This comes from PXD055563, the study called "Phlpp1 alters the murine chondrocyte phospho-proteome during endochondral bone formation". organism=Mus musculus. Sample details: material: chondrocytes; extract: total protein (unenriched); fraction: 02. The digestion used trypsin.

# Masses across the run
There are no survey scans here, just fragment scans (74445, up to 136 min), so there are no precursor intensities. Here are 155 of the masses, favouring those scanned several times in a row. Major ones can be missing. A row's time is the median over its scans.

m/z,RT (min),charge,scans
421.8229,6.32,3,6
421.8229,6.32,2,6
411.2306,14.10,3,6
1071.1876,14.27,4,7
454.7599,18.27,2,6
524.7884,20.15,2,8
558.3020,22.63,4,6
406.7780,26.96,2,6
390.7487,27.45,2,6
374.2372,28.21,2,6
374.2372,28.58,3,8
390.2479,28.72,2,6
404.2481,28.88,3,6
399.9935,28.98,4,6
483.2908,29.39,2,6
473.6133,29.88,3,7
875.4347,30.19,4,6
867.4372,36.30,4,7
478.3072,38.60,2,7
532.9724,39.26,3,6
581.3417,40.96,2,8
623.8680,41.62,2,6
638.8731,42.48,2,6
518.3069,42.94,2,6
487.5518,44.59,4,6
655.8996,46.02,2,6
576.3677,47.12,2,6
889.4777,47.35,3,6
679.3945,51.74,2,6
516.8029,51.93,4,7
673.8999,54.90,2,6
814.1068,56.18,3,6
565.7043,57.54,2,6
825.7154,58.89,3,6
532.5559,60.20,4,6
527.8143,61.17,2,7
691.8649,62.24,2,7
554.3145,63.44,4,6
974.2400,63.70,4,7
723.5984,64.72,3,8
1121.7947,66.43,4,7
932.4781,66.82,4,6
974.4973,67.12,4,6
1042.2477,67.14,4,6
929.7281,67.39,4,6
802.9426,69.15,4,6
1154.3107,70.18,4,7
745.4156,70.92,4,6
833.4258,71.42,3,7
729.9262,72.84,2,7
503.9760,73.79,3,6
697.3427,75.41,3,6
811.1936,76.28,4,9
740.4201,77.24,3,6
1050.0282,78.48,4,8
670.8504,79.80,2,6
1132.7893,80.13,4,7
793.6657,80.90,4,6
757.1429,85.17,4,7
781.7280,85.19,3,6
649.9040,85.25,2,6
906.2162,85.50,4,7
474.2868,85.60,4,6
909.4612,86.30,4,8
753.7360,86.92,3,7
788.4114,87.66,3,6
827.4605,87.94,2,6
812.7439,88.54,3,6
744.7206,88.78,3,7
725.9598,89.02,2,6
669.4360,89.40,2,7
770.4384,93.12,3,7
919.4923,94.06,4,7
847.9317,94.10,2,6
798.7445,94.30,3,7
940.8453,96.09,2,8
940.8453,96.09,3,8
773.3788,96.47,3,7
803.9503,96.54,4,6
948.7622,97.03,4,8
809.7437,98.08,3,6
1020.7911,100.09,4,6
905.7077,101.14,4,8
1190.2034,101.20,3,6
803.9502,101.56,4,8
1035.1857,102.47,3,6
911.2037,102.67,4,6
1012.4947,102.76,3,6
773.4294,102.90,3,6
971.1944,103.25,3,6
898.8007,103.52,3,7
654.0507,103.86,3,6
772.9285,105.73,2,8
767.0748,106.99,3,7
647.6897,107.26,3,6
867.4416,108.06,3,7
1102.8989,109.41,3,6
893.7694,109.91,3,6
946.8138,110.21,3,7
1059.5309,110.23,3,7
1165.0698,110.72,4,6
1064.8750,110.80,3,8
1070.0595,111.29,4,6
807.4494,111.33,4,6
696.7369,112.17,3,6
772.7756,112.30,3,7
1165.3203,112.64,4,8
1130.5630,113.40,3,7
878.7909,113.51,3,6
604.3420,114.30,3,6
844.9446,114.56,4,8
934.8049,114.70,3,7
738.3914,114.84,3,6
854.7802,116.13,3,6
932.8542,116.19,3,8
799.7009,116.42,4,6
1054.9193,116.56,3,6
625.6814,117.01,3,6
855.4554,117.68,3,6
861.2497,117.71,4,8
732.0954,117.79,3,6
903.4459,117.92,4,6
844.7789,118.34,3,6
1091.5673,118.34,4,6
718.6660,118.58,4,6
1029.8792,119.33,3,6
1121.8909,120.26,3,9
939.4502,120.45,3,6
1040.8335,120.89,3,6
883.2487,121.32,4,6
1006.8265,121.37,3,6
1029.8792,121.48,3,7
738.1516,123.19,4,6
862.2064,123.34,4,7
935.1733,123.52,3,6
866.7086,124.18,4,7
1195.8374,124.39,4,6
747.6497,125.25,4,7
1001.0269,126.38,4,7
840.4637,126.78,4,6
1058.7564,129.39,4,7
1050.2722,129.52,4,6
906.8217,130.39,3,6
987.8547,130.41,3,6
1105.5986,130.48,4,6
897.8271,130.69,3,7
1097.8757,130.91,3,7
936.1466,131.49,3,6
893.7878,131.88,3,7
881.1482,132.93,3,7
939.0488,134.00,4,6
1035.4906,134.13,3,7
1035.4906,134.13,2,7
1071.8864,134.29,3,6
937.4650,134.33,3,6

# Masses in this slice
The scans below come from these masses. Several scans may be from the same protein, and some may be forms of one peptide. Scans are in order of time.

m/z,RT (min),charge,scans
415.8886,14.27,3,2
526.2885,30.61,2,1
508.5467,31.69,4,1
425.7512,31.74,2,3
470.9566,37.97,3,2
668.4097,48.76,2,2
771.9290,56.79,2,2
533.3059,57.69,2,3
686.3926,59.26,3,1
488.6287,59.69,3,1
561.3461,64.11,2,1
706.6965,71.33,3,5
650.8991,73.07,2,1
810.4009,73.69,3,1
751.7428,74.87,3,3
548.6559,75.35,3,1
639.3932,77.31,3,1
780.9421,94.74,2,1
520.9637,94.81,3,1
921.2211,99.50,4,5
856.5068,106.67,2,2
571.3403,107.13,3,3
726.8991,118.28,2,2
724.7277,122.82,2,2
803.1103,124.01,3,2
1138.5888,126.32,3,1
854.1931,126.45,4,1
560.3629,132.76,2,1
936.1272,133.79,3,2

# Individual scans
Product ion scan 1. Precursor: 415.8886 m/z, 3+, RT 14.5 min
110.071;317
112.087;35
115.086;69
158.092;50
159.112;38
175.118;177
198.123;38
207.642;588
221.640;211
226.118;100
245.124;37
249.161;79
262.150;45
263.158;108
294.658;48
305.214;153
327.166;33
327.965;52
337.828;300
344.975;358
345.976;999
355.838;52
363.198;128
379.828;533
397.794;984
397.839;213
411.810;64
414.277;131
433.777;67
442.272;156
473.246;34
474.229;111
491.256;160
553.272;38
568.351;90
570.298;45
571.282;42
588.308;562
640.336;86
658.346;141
Plausible peptides:
1. (+304.21)-HTDPQTSR | 99%
From: Ras GTPase-activating protein 3 (Rasa3, Q60790)
Labelled peaks:
ion	m/z
Imm-H	110.071
Imm-R-NH3	112.087
y1-NH3	158.092
y1	175.118
b1^2	221.640
y2-NH3	245.124
y2	262.150
b2-H2O^2	263.158
y5^2	294.658
tag ion	305.214
internal PQT	327.166
y3	363.198
a1	414.277
b1	442.272
y4-H2O	473.246
y4-NH3	474.229
y4	491.256
y5-H2O	570.298
y5-NH3	571.282
y5	588.308
b3-H2O	640.336
b3	658.346

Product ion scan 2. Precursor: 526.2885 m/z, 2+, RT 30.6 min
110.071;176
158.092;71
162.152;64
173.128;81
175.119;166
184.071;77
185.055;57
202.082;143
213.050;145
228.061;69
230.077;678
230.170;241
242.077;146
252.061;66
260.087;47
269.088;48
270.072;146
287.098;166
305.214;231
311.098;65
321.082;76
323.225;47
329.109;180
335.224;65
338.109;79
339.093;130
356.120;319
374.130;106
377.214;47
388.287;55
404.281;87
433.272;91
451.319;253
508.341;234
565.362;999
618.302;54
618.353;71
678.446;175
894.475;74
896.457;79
Plausible peptides:
1. NDGSIGGK(+304.21) | 99%
From: Kinesin family member 13B (Kif13b, A0A286YCV9)
Labelled peaks:
ion	m/z
a2	202.082
b2-NH3	213.050
b2	230.077
internal DGS-H2O	242.077
internal DGS	260.087
b3-H2O	269.088
b3-NH3	270.072
b3	287.098
tag ion	305.214
b4-H2O	356.120
b4	374.130
y1	451.319
y2	508.341
y3	565.362
y4	678.446

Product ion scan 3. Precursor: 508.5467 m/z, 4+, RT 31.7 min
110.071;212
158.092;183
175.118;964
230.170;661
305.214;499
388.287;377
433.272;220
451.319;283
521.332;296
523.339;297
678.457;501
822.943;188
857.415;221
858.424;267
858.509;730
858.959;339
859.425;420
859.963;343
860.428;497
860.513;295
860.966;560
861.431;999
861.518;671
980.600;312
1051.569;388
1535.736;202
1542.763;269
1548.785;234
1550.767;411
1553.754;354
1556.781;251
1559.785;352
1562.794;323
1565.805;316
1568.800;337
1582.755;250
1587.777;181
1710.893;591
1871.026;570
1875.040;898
Plausible peptides:
1. (+304.21)-QK(+304.21)DEEDK(+304.21)AR | 99%
From: AH receptor-interacting protein (Aip, O08915)
Labelled peaks:
ion	m/z
y1-NH3	158.092
y1	175.118
tag ion	305.214
b1	433.272
y3	678.457
b3	980.600
y6	1051.569

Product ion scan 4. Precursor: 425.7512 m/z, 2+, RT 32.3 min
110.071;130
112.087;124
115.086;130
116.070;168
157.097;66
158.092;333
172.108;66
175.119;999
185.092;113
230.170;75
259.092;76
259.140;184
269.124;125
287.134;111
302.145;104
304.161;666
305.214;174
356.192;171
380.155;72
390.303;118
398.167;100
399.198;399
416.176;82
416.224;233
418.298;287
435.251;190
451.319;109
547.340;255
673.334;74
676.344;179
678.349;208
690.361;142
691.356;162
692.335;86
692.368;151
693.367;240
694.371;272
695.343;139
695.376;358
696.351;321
Plausible peptides: unidentified

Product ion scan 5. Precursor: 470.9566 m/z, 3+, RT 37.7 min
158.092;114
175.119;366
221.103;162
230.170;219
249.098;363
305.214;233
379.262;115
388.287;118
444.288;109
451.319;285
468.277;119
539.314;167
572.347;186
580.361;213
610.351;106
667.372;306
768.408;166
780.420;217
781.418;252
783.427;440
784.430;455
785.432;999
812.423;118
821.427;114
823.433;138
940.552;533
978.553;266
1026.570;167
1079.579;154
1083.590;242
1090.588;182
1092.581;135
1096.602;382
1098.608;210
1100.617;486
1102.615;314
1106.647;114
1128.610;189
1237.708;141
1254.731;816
Plausible peptides:
1. (+304.21)-RAAVEEK(+304.21) | 90%
From: MAP7 domain-containing protein 2 (Map7d2, A2AG50) (or a close relative)
Labelled peaks:
ion	m/z
tag ion	305.214
y1	451.319
y2	580.361

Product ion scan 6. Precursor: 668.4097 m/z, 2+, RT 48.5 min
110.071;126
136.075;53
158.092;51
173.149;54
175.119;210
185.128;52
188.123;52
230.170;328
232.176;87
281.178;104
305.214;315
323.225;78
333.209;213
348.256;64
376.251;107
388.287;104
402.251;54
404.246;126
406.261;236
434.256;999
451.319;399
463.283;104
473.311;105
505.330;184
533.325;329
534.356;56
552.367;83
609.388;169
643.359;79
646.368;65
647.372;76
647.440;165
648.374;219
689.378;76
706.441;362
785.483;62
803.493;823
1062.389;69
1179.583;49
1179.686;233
Plausible peptides:
1. (+304.21)-EVPPGTK(+304.21) | 95%
From: ADP-ribosylation factor-binding protein GGA2 (Gga2, Q6P5E6)
Labelled peaks:
ion	m/z
tag ion	305.214
y5^2	402.251
a1	406.261
b1	434.256
y1	451.319
a2	505.330
b2	533.325
y2-H2O	534.356
y2	552.367
y3	609.388
y4	706.441
y5-H2O	785.483
y5	803.493

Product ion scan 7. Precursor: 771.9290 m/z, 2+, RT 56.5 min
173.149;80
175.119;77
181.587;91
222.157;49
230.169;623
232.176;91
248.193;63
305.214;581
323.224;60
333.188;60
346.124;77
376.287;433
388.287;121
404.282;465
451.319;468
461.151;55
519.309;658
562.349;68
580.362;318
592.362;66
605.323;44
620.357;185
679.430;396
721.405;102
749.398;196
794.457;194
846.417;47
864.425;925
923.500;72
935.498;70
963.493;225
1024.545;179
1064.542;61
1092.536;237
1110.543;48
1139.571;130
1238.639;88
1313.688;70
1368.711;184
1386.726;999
Plausible peptides:
1. (+304.21)-VDTEDVEK(+304.21) | 99%
From: SUMO-activating enzyme subunit 1 (Sae1, Q9R1T2)
Labelled peaks:
ion	m/z
tag ion	305.214
internal DTE	346.124
a1	376.287
b1	404.282
y1	451.319
internal DTED	461.151
b2	519.309
y2-H2O	562.349
y2	580.362
a3	592.362
b3	620.357
y3	679.430
a4	721.405
b4	749.398
y4	794.457
b5-H2O	846.417
b5	864.425
y5	923.500
a6	935.498
b6	963.493
y6	1024.545
a7	1064.542
b7	1092.536
y7	1139.571

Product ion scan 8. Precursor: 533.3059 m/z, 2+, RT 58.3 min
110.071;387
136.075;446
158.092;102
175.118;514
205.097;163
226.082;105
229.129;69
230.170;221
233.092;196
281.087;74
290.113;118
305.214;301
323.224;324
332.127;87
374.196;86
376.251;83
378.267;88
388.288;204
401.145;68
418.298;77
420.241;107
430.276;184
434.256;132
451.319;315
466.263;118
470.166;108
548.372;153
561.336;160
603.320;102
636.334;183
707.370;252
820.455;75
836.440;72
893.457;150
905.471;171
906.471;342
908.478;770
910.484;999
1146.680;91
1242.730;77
Plausible peptides:
1. (+304.21)-AMEALAR | 95%
From: Probable ATP-dependent RNA helicase DDX46 (Ddx46, Q569Z5)
Labelled peaks:
ion	m/z
y1-NH3	158.092
y1	175.118
y2-NH3	229.129
tag ion	305.214
b1	376.251
y4	430.276
b3	636.334
b4	707.370
b5	820.455

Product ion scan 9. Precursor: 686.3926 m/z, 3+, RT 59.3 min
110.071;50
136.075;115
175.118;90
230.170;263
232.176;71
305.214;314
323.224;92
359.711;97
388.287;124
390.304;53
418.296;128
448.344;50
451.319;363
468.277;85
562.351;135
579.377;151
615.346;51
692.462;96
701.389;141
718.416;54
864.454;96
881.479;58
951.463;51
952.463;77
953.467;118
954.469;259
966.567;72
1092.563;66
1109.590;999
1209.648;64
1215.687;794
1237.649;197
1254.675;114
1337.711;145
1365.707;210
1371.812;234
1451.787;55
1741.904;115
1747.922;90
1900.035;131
Plausible peptides:
1. (+304.21)-RQEYLDQQLQK(+304.21) | 99%
From: Kinesin family member 13B (Kif13b, A0A286YCV9)
Labelled peaks:
ion	m/z
Imm-Y	136.075
tag ion	305.214
b3^2	359.711
y1	451.319
y2-NH3	562.351
y2	579.377
y3	692.462
b3-NH3	701.389
b3	718.416
b4-NH3	864.454
b4	881.479
b6-NH3	1092.563
b6	1109.590
a7	1209.648
b7	1237.649
a8	1337.711
b8	1365.707

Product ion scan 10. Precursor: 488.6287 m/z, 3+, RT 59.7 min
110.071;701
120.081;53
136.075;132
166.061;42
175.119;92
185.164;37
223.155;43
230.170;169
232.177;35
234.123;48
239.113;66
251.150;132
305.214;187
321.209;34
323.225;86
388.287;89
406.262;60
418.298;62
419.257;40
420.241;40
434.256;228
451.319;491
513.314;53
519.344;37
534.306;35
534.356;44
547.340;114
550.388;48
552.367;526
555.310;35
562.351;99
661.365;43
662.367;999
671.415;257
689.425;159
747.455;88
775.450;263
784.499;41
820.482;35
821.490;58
Plausible peptides:
1. (+304.21)-EIDLHTK(+304.21) | 99%
From: Kinesin family member 13B (Kif13b, A0A286YCV9)
Labelled peaks:
ion	m/z
Imm-H	110.071
internal LH-CO	223.155
internal HT	239.113
internal LH	251.150
tag ion	305.214
a1	406.262
b1	434.256
y1	451.319
a2	519.344
y2-H2O	534.356
b2	547.340
y2	552.367
b3	662.367
y3-H2O	671.415
y3	689.425
a4	747.455
b4	775.450
y4-H2O	784.499

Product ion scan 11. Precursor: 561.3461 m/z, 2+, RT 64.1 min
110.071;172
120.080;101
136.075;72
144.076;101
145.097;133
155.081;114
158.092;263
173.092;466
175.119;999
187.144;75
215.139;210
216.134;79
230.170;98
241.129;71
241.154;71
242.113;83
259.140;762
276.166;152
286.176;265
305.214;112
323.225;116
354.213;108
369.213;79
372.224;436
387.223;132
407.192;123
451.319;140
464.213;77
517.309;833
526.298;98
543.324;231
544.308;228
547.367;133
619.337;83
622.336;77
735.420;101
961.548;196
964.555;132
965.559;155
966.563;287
Plausible peptides:
1. (+304.21)-TTDIVIR | 30%
2. something unlisted | 70%
Labelled peaks:
ion	m/z
y1-NH3	158.092
y1	175.119
tag ion	305.214
b3	622.336
b4	735.420

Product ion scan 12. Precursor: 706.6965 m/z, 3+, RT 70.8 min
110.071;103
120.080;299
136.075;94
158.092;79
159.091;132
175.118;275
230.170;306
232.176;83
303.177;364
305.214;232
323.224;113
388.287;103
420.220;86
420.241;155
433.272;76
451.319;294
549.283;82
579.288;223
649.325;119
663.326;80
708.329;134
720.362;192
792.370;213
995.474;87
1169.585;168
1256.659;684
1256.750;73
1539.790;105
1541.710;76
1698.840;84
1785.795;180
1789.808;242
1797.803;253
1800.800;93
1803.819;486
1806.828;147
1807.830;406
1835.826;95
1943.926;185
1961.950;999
Plausible peptides:
1. (+304.21)-DENEWK(+304.21)EFEQR | 99%
From: Protein CDV3 (Cdv3, Q4VAA2)
Labelled peaks:
ion	m/z
Imm-F	120.080
y1-NH3	158.092
Imm-W	159.091
y1	175.118
y2	303.177
tag ion	305.214
b1	420.241
b2	549.283
y4	579.288
b3	663.326
y5	708.329
b4	792.370
b7	1539.790
y10	1698.840

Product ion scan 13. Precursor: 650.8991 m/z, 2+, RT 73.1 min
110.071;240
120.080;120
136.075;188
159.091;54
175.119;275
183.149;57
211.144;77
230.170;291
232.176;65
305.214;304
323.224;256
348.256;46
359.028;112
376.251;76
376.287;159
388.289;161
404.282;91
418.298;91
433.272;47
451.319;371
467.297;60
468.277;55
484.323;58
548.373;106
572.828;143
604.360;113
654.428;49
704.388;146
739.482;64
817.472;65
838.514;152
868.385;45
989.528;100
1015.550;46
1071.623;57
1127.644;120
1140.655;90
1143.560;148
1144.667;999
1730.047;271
Plausible peptides:
1. (+304.21)-QEAAIPLVR | 90%
From: Ras GTPase-activating protein 3 (Rasa3, Q60790)
Labelled peaks:
ion	m/z
y1	175.119
tag ion	305.214
b1	433.272
y4-NH3	467.297
y4	484.323
b4	704.388
y7	739.482
b5	817.472

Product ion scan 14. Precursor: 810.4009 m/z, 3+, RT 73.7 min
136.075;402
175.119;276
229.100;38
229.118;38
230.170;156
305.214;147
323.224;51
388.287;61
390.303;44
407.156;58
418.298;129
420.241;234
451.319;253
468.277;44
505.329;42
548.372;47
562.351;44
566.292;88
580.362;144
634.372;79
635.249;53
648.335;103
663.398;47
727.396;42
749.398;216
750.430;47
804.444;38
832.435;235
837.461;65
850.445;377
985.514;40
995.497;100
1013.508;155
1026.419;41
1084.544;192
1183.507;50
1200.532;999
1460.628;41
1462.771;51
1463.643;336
Plausible peptides:
1. (+304.21)-ISEDTYALDSESSM(+15.99)EK(+304.21) | 99%
From: Pescadillo homolog (Pes1, Q9EQ61)
Labelled peaks:
ion	m/z
Imm-Y	136.075
internal LD	229.118
tag ion	305.214
a1	390.303
b1	418.298
y1	451.319
b2	505.329
y2-H2O	562.351
y2	580.362
b3	634.372
y3-CH4SO	663.398
y3	727.396
b4	749.398
y4-CH4SO	750.430
b5-H2O	832.435
y5-CH4SO	837.461
b5	850.445
a6	985.514
b6-H2O	995.497
b6	1013.508
b7	1084.544

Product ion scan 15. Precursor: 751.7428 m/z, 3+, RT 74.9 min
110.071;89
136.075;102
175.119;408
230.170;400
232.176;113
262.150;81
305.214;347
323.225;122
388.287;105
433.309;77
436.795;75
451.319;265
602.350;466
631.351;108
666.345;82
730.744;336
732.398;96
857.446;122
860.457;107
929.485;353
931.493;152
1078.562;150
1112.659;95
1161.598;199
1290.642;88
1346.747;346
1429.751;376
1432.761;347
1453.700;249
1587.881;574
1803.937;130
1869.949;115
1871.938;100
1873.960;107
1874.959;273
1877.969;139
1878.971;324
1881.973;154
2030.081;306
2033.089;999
Plausible peptides:
1. (+304.21)-DLSNNTMSLSVRTPGLSR at M+1 | 55%
2. something unlisted | 45%
Labelled peaks:
ion	m/z
y1	175.119
y2	262.150
tag ion	305.214
b3-H2O	602.350
y16^2	860.457
b6-H2O	931.493
b14-NH3	1803.937
b15	1877.969
b15 13C	1878.971

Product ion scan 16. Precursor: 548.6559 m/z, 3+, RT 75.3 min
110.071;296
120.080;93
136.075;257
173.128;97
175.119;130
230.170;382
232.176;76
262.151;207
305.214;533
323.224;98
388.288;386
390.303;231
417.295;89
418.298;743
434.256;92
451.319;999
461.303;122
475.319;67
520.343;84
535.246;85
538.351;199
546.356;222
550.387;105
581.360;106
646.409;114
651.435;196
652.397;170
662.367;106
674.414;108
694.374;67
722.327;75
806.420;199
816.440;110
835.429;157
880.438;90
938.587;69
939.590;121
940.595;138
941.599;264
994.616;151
Plausible peptides:
1. (+304.21)-LEM(+15.99)EGITVK(+304.21) | 99%
From: Probable ATP-dependent RNA helicase DDX46 (Ddx46, Q569Z5)
Labelled peaks:
ion	m/z
tag ion	305.214
a1	390.303
b1	418.298
y1	451.319
y2	550.387
y3	651.435
b3	694.374
b5-CH4SO	816.440
b5	880.438

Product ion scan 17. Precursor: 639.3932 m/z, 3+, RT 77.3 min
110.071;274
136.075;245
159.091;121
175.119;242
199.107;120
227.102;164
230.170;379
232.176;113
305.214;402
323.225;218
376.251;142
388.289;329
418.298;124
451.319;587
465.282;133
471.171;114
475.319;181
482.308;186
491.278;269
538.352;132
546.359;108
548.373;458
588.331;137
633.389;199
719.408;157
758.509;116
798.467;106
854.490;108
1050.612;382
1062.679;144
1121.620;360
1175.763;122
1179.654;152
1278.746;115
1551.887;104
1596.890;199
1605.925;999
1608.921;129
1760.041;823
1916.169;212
Plausible peptides:
1. (+304.21)-K(+304.21)EPVLVC(+57.02)PPLR | 99%
From: Large ribosomal subunit protein mL50 (Mrpl50, Q8VDT9)
Labelled peaks:
ion	m/z
y1	175.119
tag ion	305.214
y4-NH3	465.282
y4	482.308
prec-H2O^3	633.389
y7	854.490
y9	1050.612
b4	1062.679
b5	1175.763
y10	1179.654
prec	1916.169

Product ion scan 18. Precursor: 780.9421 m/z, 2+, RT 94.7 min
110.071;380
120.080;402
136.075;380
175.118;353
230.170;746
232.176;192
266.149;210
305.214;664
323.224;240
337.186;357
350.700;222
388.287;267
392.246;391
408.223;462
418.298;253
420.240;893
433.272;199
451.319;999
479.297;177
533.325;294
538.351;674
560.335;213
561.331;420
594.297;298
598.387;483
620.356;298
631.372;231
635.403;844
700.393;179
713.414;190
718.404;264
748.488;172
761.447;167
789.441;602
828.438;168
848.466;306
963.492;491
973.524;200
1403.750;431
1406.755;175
Plausible peptides:
1. (+304.21)-DSIIN(+0.98)DFK(+304.21) | 98%
From: Probable ATP-dependent RNA helicase DDX46 (Ddx46, Q569Z5)
Labelled peaks:
ion	m/z
Imm-F	120.080
tag ion	305.214
a1	392.246
b1	420.240
y1	451.319
y2	598.387
b3	620.356
y3	713.414
y4	828.438
b5	848.466
b6	963.492

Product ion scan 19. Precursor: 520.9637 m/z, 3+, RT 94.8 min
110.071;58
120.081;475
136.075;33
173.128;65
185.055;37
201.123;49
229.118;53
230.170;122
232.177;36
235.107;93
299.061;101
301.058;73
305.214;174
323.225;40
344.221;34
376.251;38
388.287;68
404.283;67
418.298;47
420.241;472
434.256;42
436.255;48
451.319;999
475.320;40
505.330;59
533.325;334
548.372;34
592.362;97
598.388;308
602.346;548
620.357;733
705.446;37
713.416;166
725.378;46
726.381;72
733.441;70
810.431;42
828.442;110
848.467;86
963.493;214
The same neutral mass as scan 18, in a different charge state and at about the same time. Recurring here: scan 18's b1, b3, b5, b6, y1, y2, y3 and y4.
Plausible peptides:
1. (+304.21)-DSIIN(+0.98)DFK(+304.21) | 95%
From: Probable ATP-dependent RNA helicase DDX46 (Ddx46, Q569Z5)
Labelled peaks:
ion	m/z
Imm-F	120.081
internal SI-CO	173.128
internal SI	201.123
internal IN(+0.98)	229.118
tag ion	305.214
b1	420.241
y1	451.319
a3	592.362
y2	598.388
b3-H2O	602.346
b3	620.357
a4	705.446
y3	713.416
b4	733.441
y4-H2O	810.431
y4	828.442
b5	848.467
b6	963.493

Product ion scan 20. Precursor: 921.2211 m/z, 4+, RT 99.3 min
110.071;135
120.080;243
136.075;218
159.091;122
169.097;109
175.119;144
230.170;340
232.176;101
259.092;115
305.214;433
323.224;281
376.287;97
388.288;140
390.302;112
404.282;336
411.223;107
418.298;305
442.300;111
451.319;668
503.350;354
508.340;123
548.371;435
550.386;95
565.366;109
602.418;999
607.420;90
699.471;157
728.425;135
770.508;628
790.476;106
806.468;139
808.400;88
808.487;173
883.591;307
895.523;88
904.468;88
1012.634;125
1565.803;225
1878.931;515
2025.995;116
Plausible peptides:
1. (+304.21)-VVVPAIEEAEADEFPTDGEVTAQEEDRK(+304.21) | 90%
From: Pescadillo homolog (Pes1, Q9EQ61)
Labelled peaks:
ion	m/z
Imm-F	120.080
internal PA	169.097
internal EE	259.092
tag ion	305.214
a1	376.287
b1	404.282
internal PAIE	411.223
y1	451.319
b2	503.350
b3	602.418
y2	607.420
b4	699.471
b5	770.508
b6	883.591
b7	1012.634
y11	1565.803
y14	1878.931
y15	2025.995

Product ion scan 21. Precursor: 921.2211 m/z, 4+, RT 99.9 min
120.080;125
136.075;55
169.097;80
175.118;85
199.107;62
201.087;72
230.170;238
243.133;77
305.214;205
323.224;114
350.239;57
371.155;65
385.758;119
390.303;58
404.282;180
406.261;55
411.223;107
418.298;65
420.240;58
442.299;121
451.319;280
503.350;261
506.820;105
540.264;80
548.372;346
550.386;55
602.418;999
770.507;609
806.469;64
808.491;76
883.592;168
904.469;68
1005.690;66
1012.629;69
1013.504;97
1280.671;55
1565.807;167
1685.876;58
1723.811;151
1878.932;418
Same precursor as scan 20. The peaks in common include that scan's b2, b3, b5, b6, b7, y1, y11 and y14.
Plausible peptides:
1. (+304.21)-VVVPAIEEAEADEFPTDGEVTAQEEDRK(+304.21) | 90%
From: Pescadillo homolog (Pes1, Q9EQ61)
Labelled peaks:
ion	m/z
Imm-F	120.080
internal PA	169.097
internal PT	199.107
internal EA	201.087
internal IE	243.133
tag ion	305.214
internal PTDG	371.155
b1	404.282
internal PAIE	411.223
y1	451.319
b2	503.350
internal PAIEE	540.264
b3	602.418
b5	770.507
b6	883.592
b7	1012.629
y15^2	1013.504
y8	1280.671
y11	1565.807
y14	1878.932

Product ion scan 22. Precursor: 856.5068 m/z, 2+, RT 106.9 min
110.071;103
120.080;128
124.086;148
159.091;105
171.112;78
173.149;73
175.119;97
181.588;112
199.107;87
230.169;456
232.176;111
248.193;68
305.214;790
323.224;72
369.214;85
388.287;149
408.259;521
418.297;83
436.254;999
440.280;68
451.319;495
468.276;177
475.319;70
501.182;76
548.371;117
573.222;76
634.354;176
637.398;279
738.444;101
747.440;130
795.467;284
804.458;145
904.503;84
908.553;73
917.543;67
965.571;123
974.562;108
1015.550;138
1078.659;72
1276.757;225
Plausible peptides:
1. (+304.21)-MPTLGLGTWK(+304.21) | 99%
From: Aldo-keto reductase family 1 member B1 (Akr1b1, P45376)
Labelled peaks:
ion	m/z
Imm-W	159.091
internal LG	171.112
internal PT	199.107
tag ion	305.214
internal PTLG	369.214
a1	408.259
b1	436.254
y1	451.319
b3	634.354
y2	637.398
y3	738.444
b4	747.440
y4	795.467
b5	804.458
y5	908.553
b6	917.543
y6	965.571
b7	974.562
y7	1078.659
y9	1276.757

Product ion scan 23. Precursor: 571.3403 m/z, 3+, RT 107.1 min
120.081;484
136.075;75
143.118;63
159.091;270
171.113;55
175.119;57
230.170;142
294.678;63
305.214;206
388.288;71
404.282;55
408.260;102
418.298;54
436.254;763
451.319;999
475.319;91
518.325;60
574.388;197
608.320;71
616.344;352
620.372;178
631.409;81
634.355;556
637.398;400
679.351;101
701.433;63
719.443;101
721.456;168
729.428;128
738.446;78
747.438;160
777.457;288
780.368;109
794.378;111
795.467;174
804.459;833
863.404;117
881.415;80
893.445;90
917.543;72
The same neutral mass as scan 22, at another charge and at about the same time. The peaks in common include that scan's b3, b4, b5, b6, y1, y2, y3 and y4.
Plausible peptides:
1. (+304.21)-MPTLGLGTWK(+304.21) | 99%
From: Aldo-keto reductase family 1 member B1 (Akr1b1, P45376)
Labelled peaks:
ion	m/z
internal LG-CO	143.118
Imm-W	159.091
internal LG	171.113
tag ion	305.214
a1	408.260
b1	436.254
y1	451.319
b3-H2O	616.344
y2-NH3	620.372
b3	634.355
y2	637.398
a4	719.443
b4-H2O	729.428
y3	738.446
b4	747.438
y4-H2O	777.457
y4	795.467
b5	804.459
b6	917.543
Probable co-eluting peptide: (+304.21)-AVVFVVDSAAFQR, 3+, precursor 571.66. Ions: y1 175.119, b2 475.319, b3 574.388, y6 679.351, b4 721.456, y7 794.378, y8 893.445

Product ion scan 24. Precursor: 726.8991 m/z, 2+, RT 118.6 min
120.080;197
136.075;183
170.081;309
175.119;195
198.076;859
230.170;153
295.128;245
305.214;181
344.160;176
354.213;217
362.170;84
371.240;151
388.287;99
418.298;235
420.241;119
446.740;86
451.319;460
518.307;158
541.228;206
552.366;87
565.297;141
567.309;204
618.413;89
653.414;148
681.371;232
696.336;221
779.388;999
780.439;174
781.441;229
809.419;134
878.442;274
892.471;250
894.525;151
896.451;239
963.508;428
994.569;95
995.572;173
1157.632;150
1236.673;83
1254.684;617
Plausible peptides:
1. (+304.21)-DFPDLAVLSTA | 98%
From: ADP-ribosylation factor-binding protein GGA2 (Gga2, Q6P5E6)
Labelled peaks:
ion	m/z
Imm-F	120.080
tag ion	305.214
b1	420.241
b2	567.309
b4	779.388
b5	892.471
b6	963.508

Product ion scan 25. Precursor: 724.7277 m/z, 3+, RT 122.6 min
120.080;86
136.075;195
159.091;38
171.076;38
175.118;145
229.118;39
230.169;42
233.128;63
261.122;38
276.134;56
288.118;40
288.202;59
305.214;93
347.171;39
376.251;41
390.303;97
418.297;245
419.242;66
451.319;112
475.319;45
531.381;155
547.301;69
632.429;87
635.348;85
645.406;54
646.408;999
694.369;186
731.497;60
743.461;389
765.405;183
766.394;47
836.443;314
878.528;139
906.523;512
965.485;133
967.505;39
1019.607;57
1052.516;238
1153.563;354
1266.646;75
Plausible peptides:
1. (+304.21)-ILDPYITSEAAFQMLR | 99%
From: Type 2 lactosamine alpha-2,3-sialyltransferase (St3gal6, Q8VIB3)
Labelled peaks:
ion	m/z
Imm-F	120.080
Imm-Y	136.075
y1	175.118
internal LD	229.118
internal PY-CO	233.128
internal PY	261.122
internal FQ	276.134
internal SEA	288.118
y2	288.202
tag ion	305.214
internal AFQ	347.171
a1	390.303
b1	418.297
y3	419.242
b2	531.381
y4	547.301
b3	646.408
y5	694.369
b4	743.461
y6	765.405
y7	836.443
a5	878.528
b5	906.523
y8	965.485
b6	1019.607
y9	1052.516
y10	1153.563
y11	1266.646

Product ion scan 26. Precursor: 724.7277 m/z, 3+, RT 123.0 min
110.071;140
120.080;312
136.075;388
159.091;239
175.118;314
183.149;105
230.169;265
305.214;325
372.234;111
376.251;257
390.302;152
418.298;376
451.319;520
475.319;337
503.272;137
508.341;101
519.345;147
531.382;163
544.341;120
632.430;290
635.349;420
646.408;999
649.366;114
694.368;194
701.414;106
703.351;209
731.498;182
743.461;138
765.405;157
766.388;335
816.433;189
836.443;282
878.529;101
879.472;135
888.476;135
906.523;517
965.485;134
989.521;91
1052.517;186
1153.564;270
Same precursor as scan 25 and at about the same time. The peaks in common include scan 25's b5, y1, y5, y6, y7, y8, y9 and y10.
Plausible peptides:
1. (+304.21)-ILDPYITSEAAFQMLR | 99%
From: Type 2 lactosamine alpha-2,3-sialyltransferase (St3gal6, Q8VIB3)
Labelled peaks:
ion	m/z
Imm-F	120.080
Imm-Y	136.075
y1	175.118
tag ion	305.214
a1	390.302
b1	418.298
b2	531.382
b3	646.408
y5	694.368
b4	743.461
y6	765.405
y7	836.443
a5	878.529
b5	906.523
y8	965.485
y9	1052.517
y10	1153.564
Probable co-eluting peptide: (+304.21)-AVC(+57.02)MLSNTTAIAEAWAR, 3+, precursor 723.71. Ions: b2 475.319, y4 503.272, b3 635.349, y6 703.351, b4 766.388, y7 816.433, b5 879.472

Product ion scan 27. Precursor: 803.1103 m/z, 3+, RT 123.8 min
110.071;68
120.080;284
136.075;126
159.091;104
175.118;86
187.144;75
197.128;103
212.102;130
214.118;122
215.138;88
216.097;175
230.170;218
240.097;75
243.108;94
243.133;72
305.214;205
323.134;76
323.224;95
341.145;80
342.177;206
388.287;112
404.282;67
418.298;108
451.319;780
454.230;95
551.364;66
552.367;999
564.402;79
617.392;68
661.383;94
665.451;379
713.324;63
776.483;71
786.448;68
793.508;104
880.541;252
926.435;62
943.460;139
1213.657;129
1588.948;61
Plausible peptides:
1. VNQWTTNVLEQTLSQLTK(+304.21) | 90%
From: Dynein light chain Tctex-type 1 (Dynlt1, P51807)
Labelled peaks:
ion	m/z
Imm-W	159.091
internal TL-CO	187.144
internal TL-H2O	197.128
b2	214.118
internal TL	215.138
internal TN	216.097
internal NQ	243.108
internal LE	243.133
tag ion	305.214
b3	342.177
y1	451.319
y2	552.367
y3	665.451
b6-NH3	713.324
y4-NH3	776.483
y4	793.508
y5	880.541
b8-NH3	926.435
b8	943.460

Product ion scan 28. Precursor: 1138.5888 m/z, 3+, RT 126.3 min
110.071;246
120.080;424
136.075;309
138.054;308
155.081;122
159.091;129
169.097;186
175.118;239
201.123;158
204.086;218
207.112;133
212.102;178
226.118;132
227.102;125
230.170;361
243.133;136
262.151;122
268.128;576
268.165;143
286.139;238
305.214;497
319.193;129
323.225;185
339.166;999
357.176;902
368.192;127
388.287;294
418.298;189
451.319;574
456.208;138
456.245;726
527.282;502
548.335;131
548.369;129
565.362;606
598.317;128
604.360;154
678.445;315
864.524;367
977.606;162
Plausible peptides:
1. (+42.01)-AATAVAAGTGSPAGTESAEGGPGAAAALELWLNK(+304.21) | 90%
From: ADP-ribosylation factor-binding protein GGA2 (Gga2, Q6P5E6)
Labelled peaks:
ion	m/z
internal GP	155.081
Imm-W	159.091
internal PA	169.097
internal GGP	212.102
internal PAG	226.118
internal LE	243.133
b3-H2O	268.128
b3	286.139
tag ion	305.214
b4-H2O	339.166
b4	357.176
internal PGAAA	368.192
y1	451.319
internal PAGTE	456.208
b5	456.245
b6	527.282
y2-NH3	548.335
y2	565.362
b7	598.317
y3	678.445
y4	864.524
y5	977.606

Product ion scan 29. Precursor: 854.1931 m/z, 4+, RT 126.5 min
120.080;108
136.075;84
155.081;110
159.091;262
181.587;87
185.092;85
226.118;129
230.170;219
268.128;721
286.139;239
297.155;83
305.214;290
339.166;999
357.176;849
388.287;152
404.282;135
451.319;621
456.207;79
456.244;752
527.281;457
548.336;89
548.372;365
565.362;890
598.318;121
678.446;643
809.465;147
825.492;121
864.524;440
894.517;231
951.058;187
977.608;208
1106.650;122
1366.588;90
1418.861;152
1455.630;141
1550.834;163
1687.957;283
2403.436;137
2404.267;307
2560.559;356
Same neutral mass as scan 28, at another charge and at about the same time. The peaks in common include that scan's b5, b6, b7, y1, y2, y3, y4 and y5.
Plausible peptides:
1. (+42.01)-AATAVAAGTGSPAGTESAEGGPGAAAALELWLNK(+304.21) | 90%
From: ADP-ribosylation factor-binding protein GGA2 (Gga2, Q6P5E6)
Labelled peaks:
ion	m/z
internal GP	155.081
Imm-W	159.091
b2	185.092
internal PAG	226.118
b3-H2O	268.128
b3	286.139
internal PGAA	297.155
tag ion	305.214
b4-H2O	339.166
b4	357.176
y1	451.319
internal PAGTE	456.207
b5	456.244
b6	527.281
y2-NH3	548.336
y2	565.362
b7	598.318
y3	678.446
y4	864.524
y5	977.608
y6	1106.650

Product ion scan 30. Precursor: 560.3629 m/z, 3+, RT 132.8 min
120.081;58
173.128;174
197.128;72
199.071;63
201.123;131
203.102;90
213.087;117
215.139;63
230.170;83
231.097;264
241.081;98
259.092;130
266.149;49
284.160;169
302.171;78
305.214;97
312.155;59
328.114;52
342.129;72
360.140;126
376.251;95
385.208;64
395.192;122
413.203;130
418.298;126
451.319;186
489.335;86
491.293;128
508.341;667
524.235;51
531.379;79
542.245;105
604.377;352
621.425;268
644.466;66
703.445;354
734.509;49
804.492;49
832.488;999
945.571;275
Plausible peptides:
1. (+304.21)-WLVEILLGK(+304.21) | 99%
From: Type 2 lactosamine alpha-2,3-sialyltransferase (St3gal6, Q8VIB3)
Labelled peaks:
ion	m/z
tag ion	305.214
y1	451.319
b1	491.293
y2	508.341
b2	604.377
y3	621.425
b3	703.445
y4	734.509
a4	804.492
b4	832.488
b5	945.571

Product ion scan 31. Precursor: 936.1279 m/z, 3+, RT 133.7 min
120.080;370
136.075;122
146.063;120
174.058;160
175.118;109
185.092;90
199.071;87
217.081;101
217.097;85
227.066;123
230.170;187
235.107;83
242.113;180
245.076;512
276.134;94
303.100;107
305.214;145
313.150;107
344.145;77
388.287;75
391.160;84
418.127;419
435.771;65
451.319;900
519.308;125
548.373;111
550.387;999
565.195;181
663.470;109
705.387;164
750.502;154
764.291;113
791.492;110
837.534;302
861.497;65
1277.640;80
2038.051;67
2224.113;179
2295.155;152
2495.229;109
Plausible peptides:
1. (+42.01)-MEDFQASEETAFVVDEVSSIVK(+304.21) | 90%
From: Dynein light chain Tctex-type 1 (Dynlt1, P51807)
Labelled peaks:
ion	m/z
Imm-F	120.080
a1	146.063
b1	174.058
internal SE-H2O	199.071
internal SE	217.081
internal ED-H2O	227.066
internal ED	245.076
internal FQ	276.134
b2	303.100
tag ion	305.214
internal VDE	344.145
internal DFQ	391.160
b3	418.127
y1	451.319
y2	550.387
b4	565.195
y3	663.470
y4	750.502
b6	764.291
y5	837.534

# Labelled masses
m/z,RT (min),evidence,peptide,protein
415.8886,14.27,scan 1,(+304.21)-HTDPQTSR,Rasa3
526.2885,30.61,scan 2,NDGSIGGK(+304.21),Kif13b
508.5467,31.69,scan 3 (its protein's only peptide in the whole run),(+304.21)-QK(+304.21)DEEDK(+304.21)AR,Aip (rests on one peptide)
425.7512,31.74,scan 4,unassigned,-
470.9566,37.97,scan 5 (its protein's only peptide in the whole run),(+304.21)-RAAVEEK(+304.21),Map7d2 (or a close relative) (rests on one peptide)
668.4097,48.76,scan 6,(+304.21)-EVPPGTK(+304.21),Gga2
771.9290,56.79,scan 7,(+304.21)-VDTEDVEK(+304.21),Sae1
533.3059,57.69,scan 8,(+304.21)-AMEALAR,Ddx46
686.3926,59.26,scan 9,(+304.21)-RQEYLDQQLQK(+304.21),Kif13b
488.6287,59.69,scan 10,(+304.21)-EIDLHTK(+304.21),Kif13b
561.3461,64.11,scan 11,(+304.21)-TTDIVIR (only a guess),-
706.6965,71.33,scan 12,(+304.21)-DENEWK(+304.21)EFEQR,Cdv3
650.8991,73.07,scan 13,(+304.21)-QEAAIPLVR,Rasa3
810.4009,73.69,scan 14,(+304.21)-ISEDTYALDSESSM(+15.99)EK(+304.21),Pes1
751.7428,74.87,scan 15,(+304.21)-DLSNNTMSLSVRTPGLSR at M+1 (uncertain),-
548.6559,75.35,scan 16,(+304.21)-LEM(+15.99)EGITVK(+304.21),Ddx46
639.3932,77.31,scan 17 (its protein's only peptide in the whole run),(+304.21)-K(+304.21)EPVLVC(+57.02)PPLR,Mrpl50 (rests on one peptide)
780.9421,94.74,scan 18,(+304.21)-DSIIN(+0.98)DFK(+304.21),Ddx46
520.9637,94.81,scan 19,(+304.21)-DSIIN(+0.98)DFK(+304.21),Ddx46
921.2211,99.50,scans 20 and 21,(+304.21)-VVVPAIEEAEADEFPTDGEVTAQEEDRK(+304.21),Pes1
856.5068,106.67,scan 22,(+304.21)-MPTLGLGTWK(+304.21),Akr1b1
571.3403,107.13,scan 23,(+304.21)-MPTLGLGTWK(+304.21),Akr1b1
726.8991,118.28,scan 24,(+304.21)-DFPDLAVLSTA,Gga2
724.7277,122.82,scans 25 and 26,(+304.21)-ILDPYITSEAAFQMLR,St3gal6
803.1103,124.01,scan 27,VNQWTTNVLEQTLSQLTK(+304.21),Dynlt1
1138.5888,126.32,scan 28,(+42.01)-AATAVAAGTGSPAGTESAEGGPGAAAALELWLNK(+304.21),Gga2
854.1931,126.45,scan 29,(+42.01)-AATAVAAGTGSPAGTESAEGGPGAAAALELWLNK(+304.21),Gga2
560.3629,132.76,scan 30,(+304.21)-WLVEILLGK(+304.21),St3gal6
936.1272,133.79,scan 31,(+42.01)-MEDFQASEETAFVVDEVSSIVK(+304.21),Dynlt1

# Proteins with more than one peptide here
- Scans 1 and 13: 2 peptides of Ras GTPase-activating protein 3 (Rasa3, Q60790). These scans cover residues 332-340 and 503-510 of its 834 residues.
- Scans 2, 9 and 10: 3 peptides of Kinesin family member 13B (Kif13b, A0A286YCV9). These scans cover residues 19-25, 1102-1112 and 1762-1769 of its 1847 residues.
- Scans 6, 24, 28 and 29: 3 peptides of ADP-ribosylation factor-binding protein GGA2 (Gga2, Q6P5E6). These scans cover residues 2-35, 432-438 and 593-603 of its 603 residues.
- Scans 8, 16, 18 and 19: 3 peptides of Probable ATP-dependent RNA helicase DDX46 (Ddx46, Q569Z5). These scans cover residues 355-363, 566-572 and 659-666 of its 1032 residues.
- Scans 14, 20 and 21: 2 peptides of Pescadillo homolog (Pes1, Q9EQ61). These scans cover residues 260-275 and 286-313 of its 584 residues.
- Scans 25, 26 and 30: 2 peptides of Type 2 lactosamine alpha-2,3-sialyltransferase (St3gal6, Q8VIB3). These scans cover residues 196-204 and 228-243 of its 329 residues.
- Scans 27 and 31: 2 peptides of Dynein light chain Tctex-type 1 (Dynlt1, P51807). These scans cover residues 1-22 and 39-56 of its 113 residues.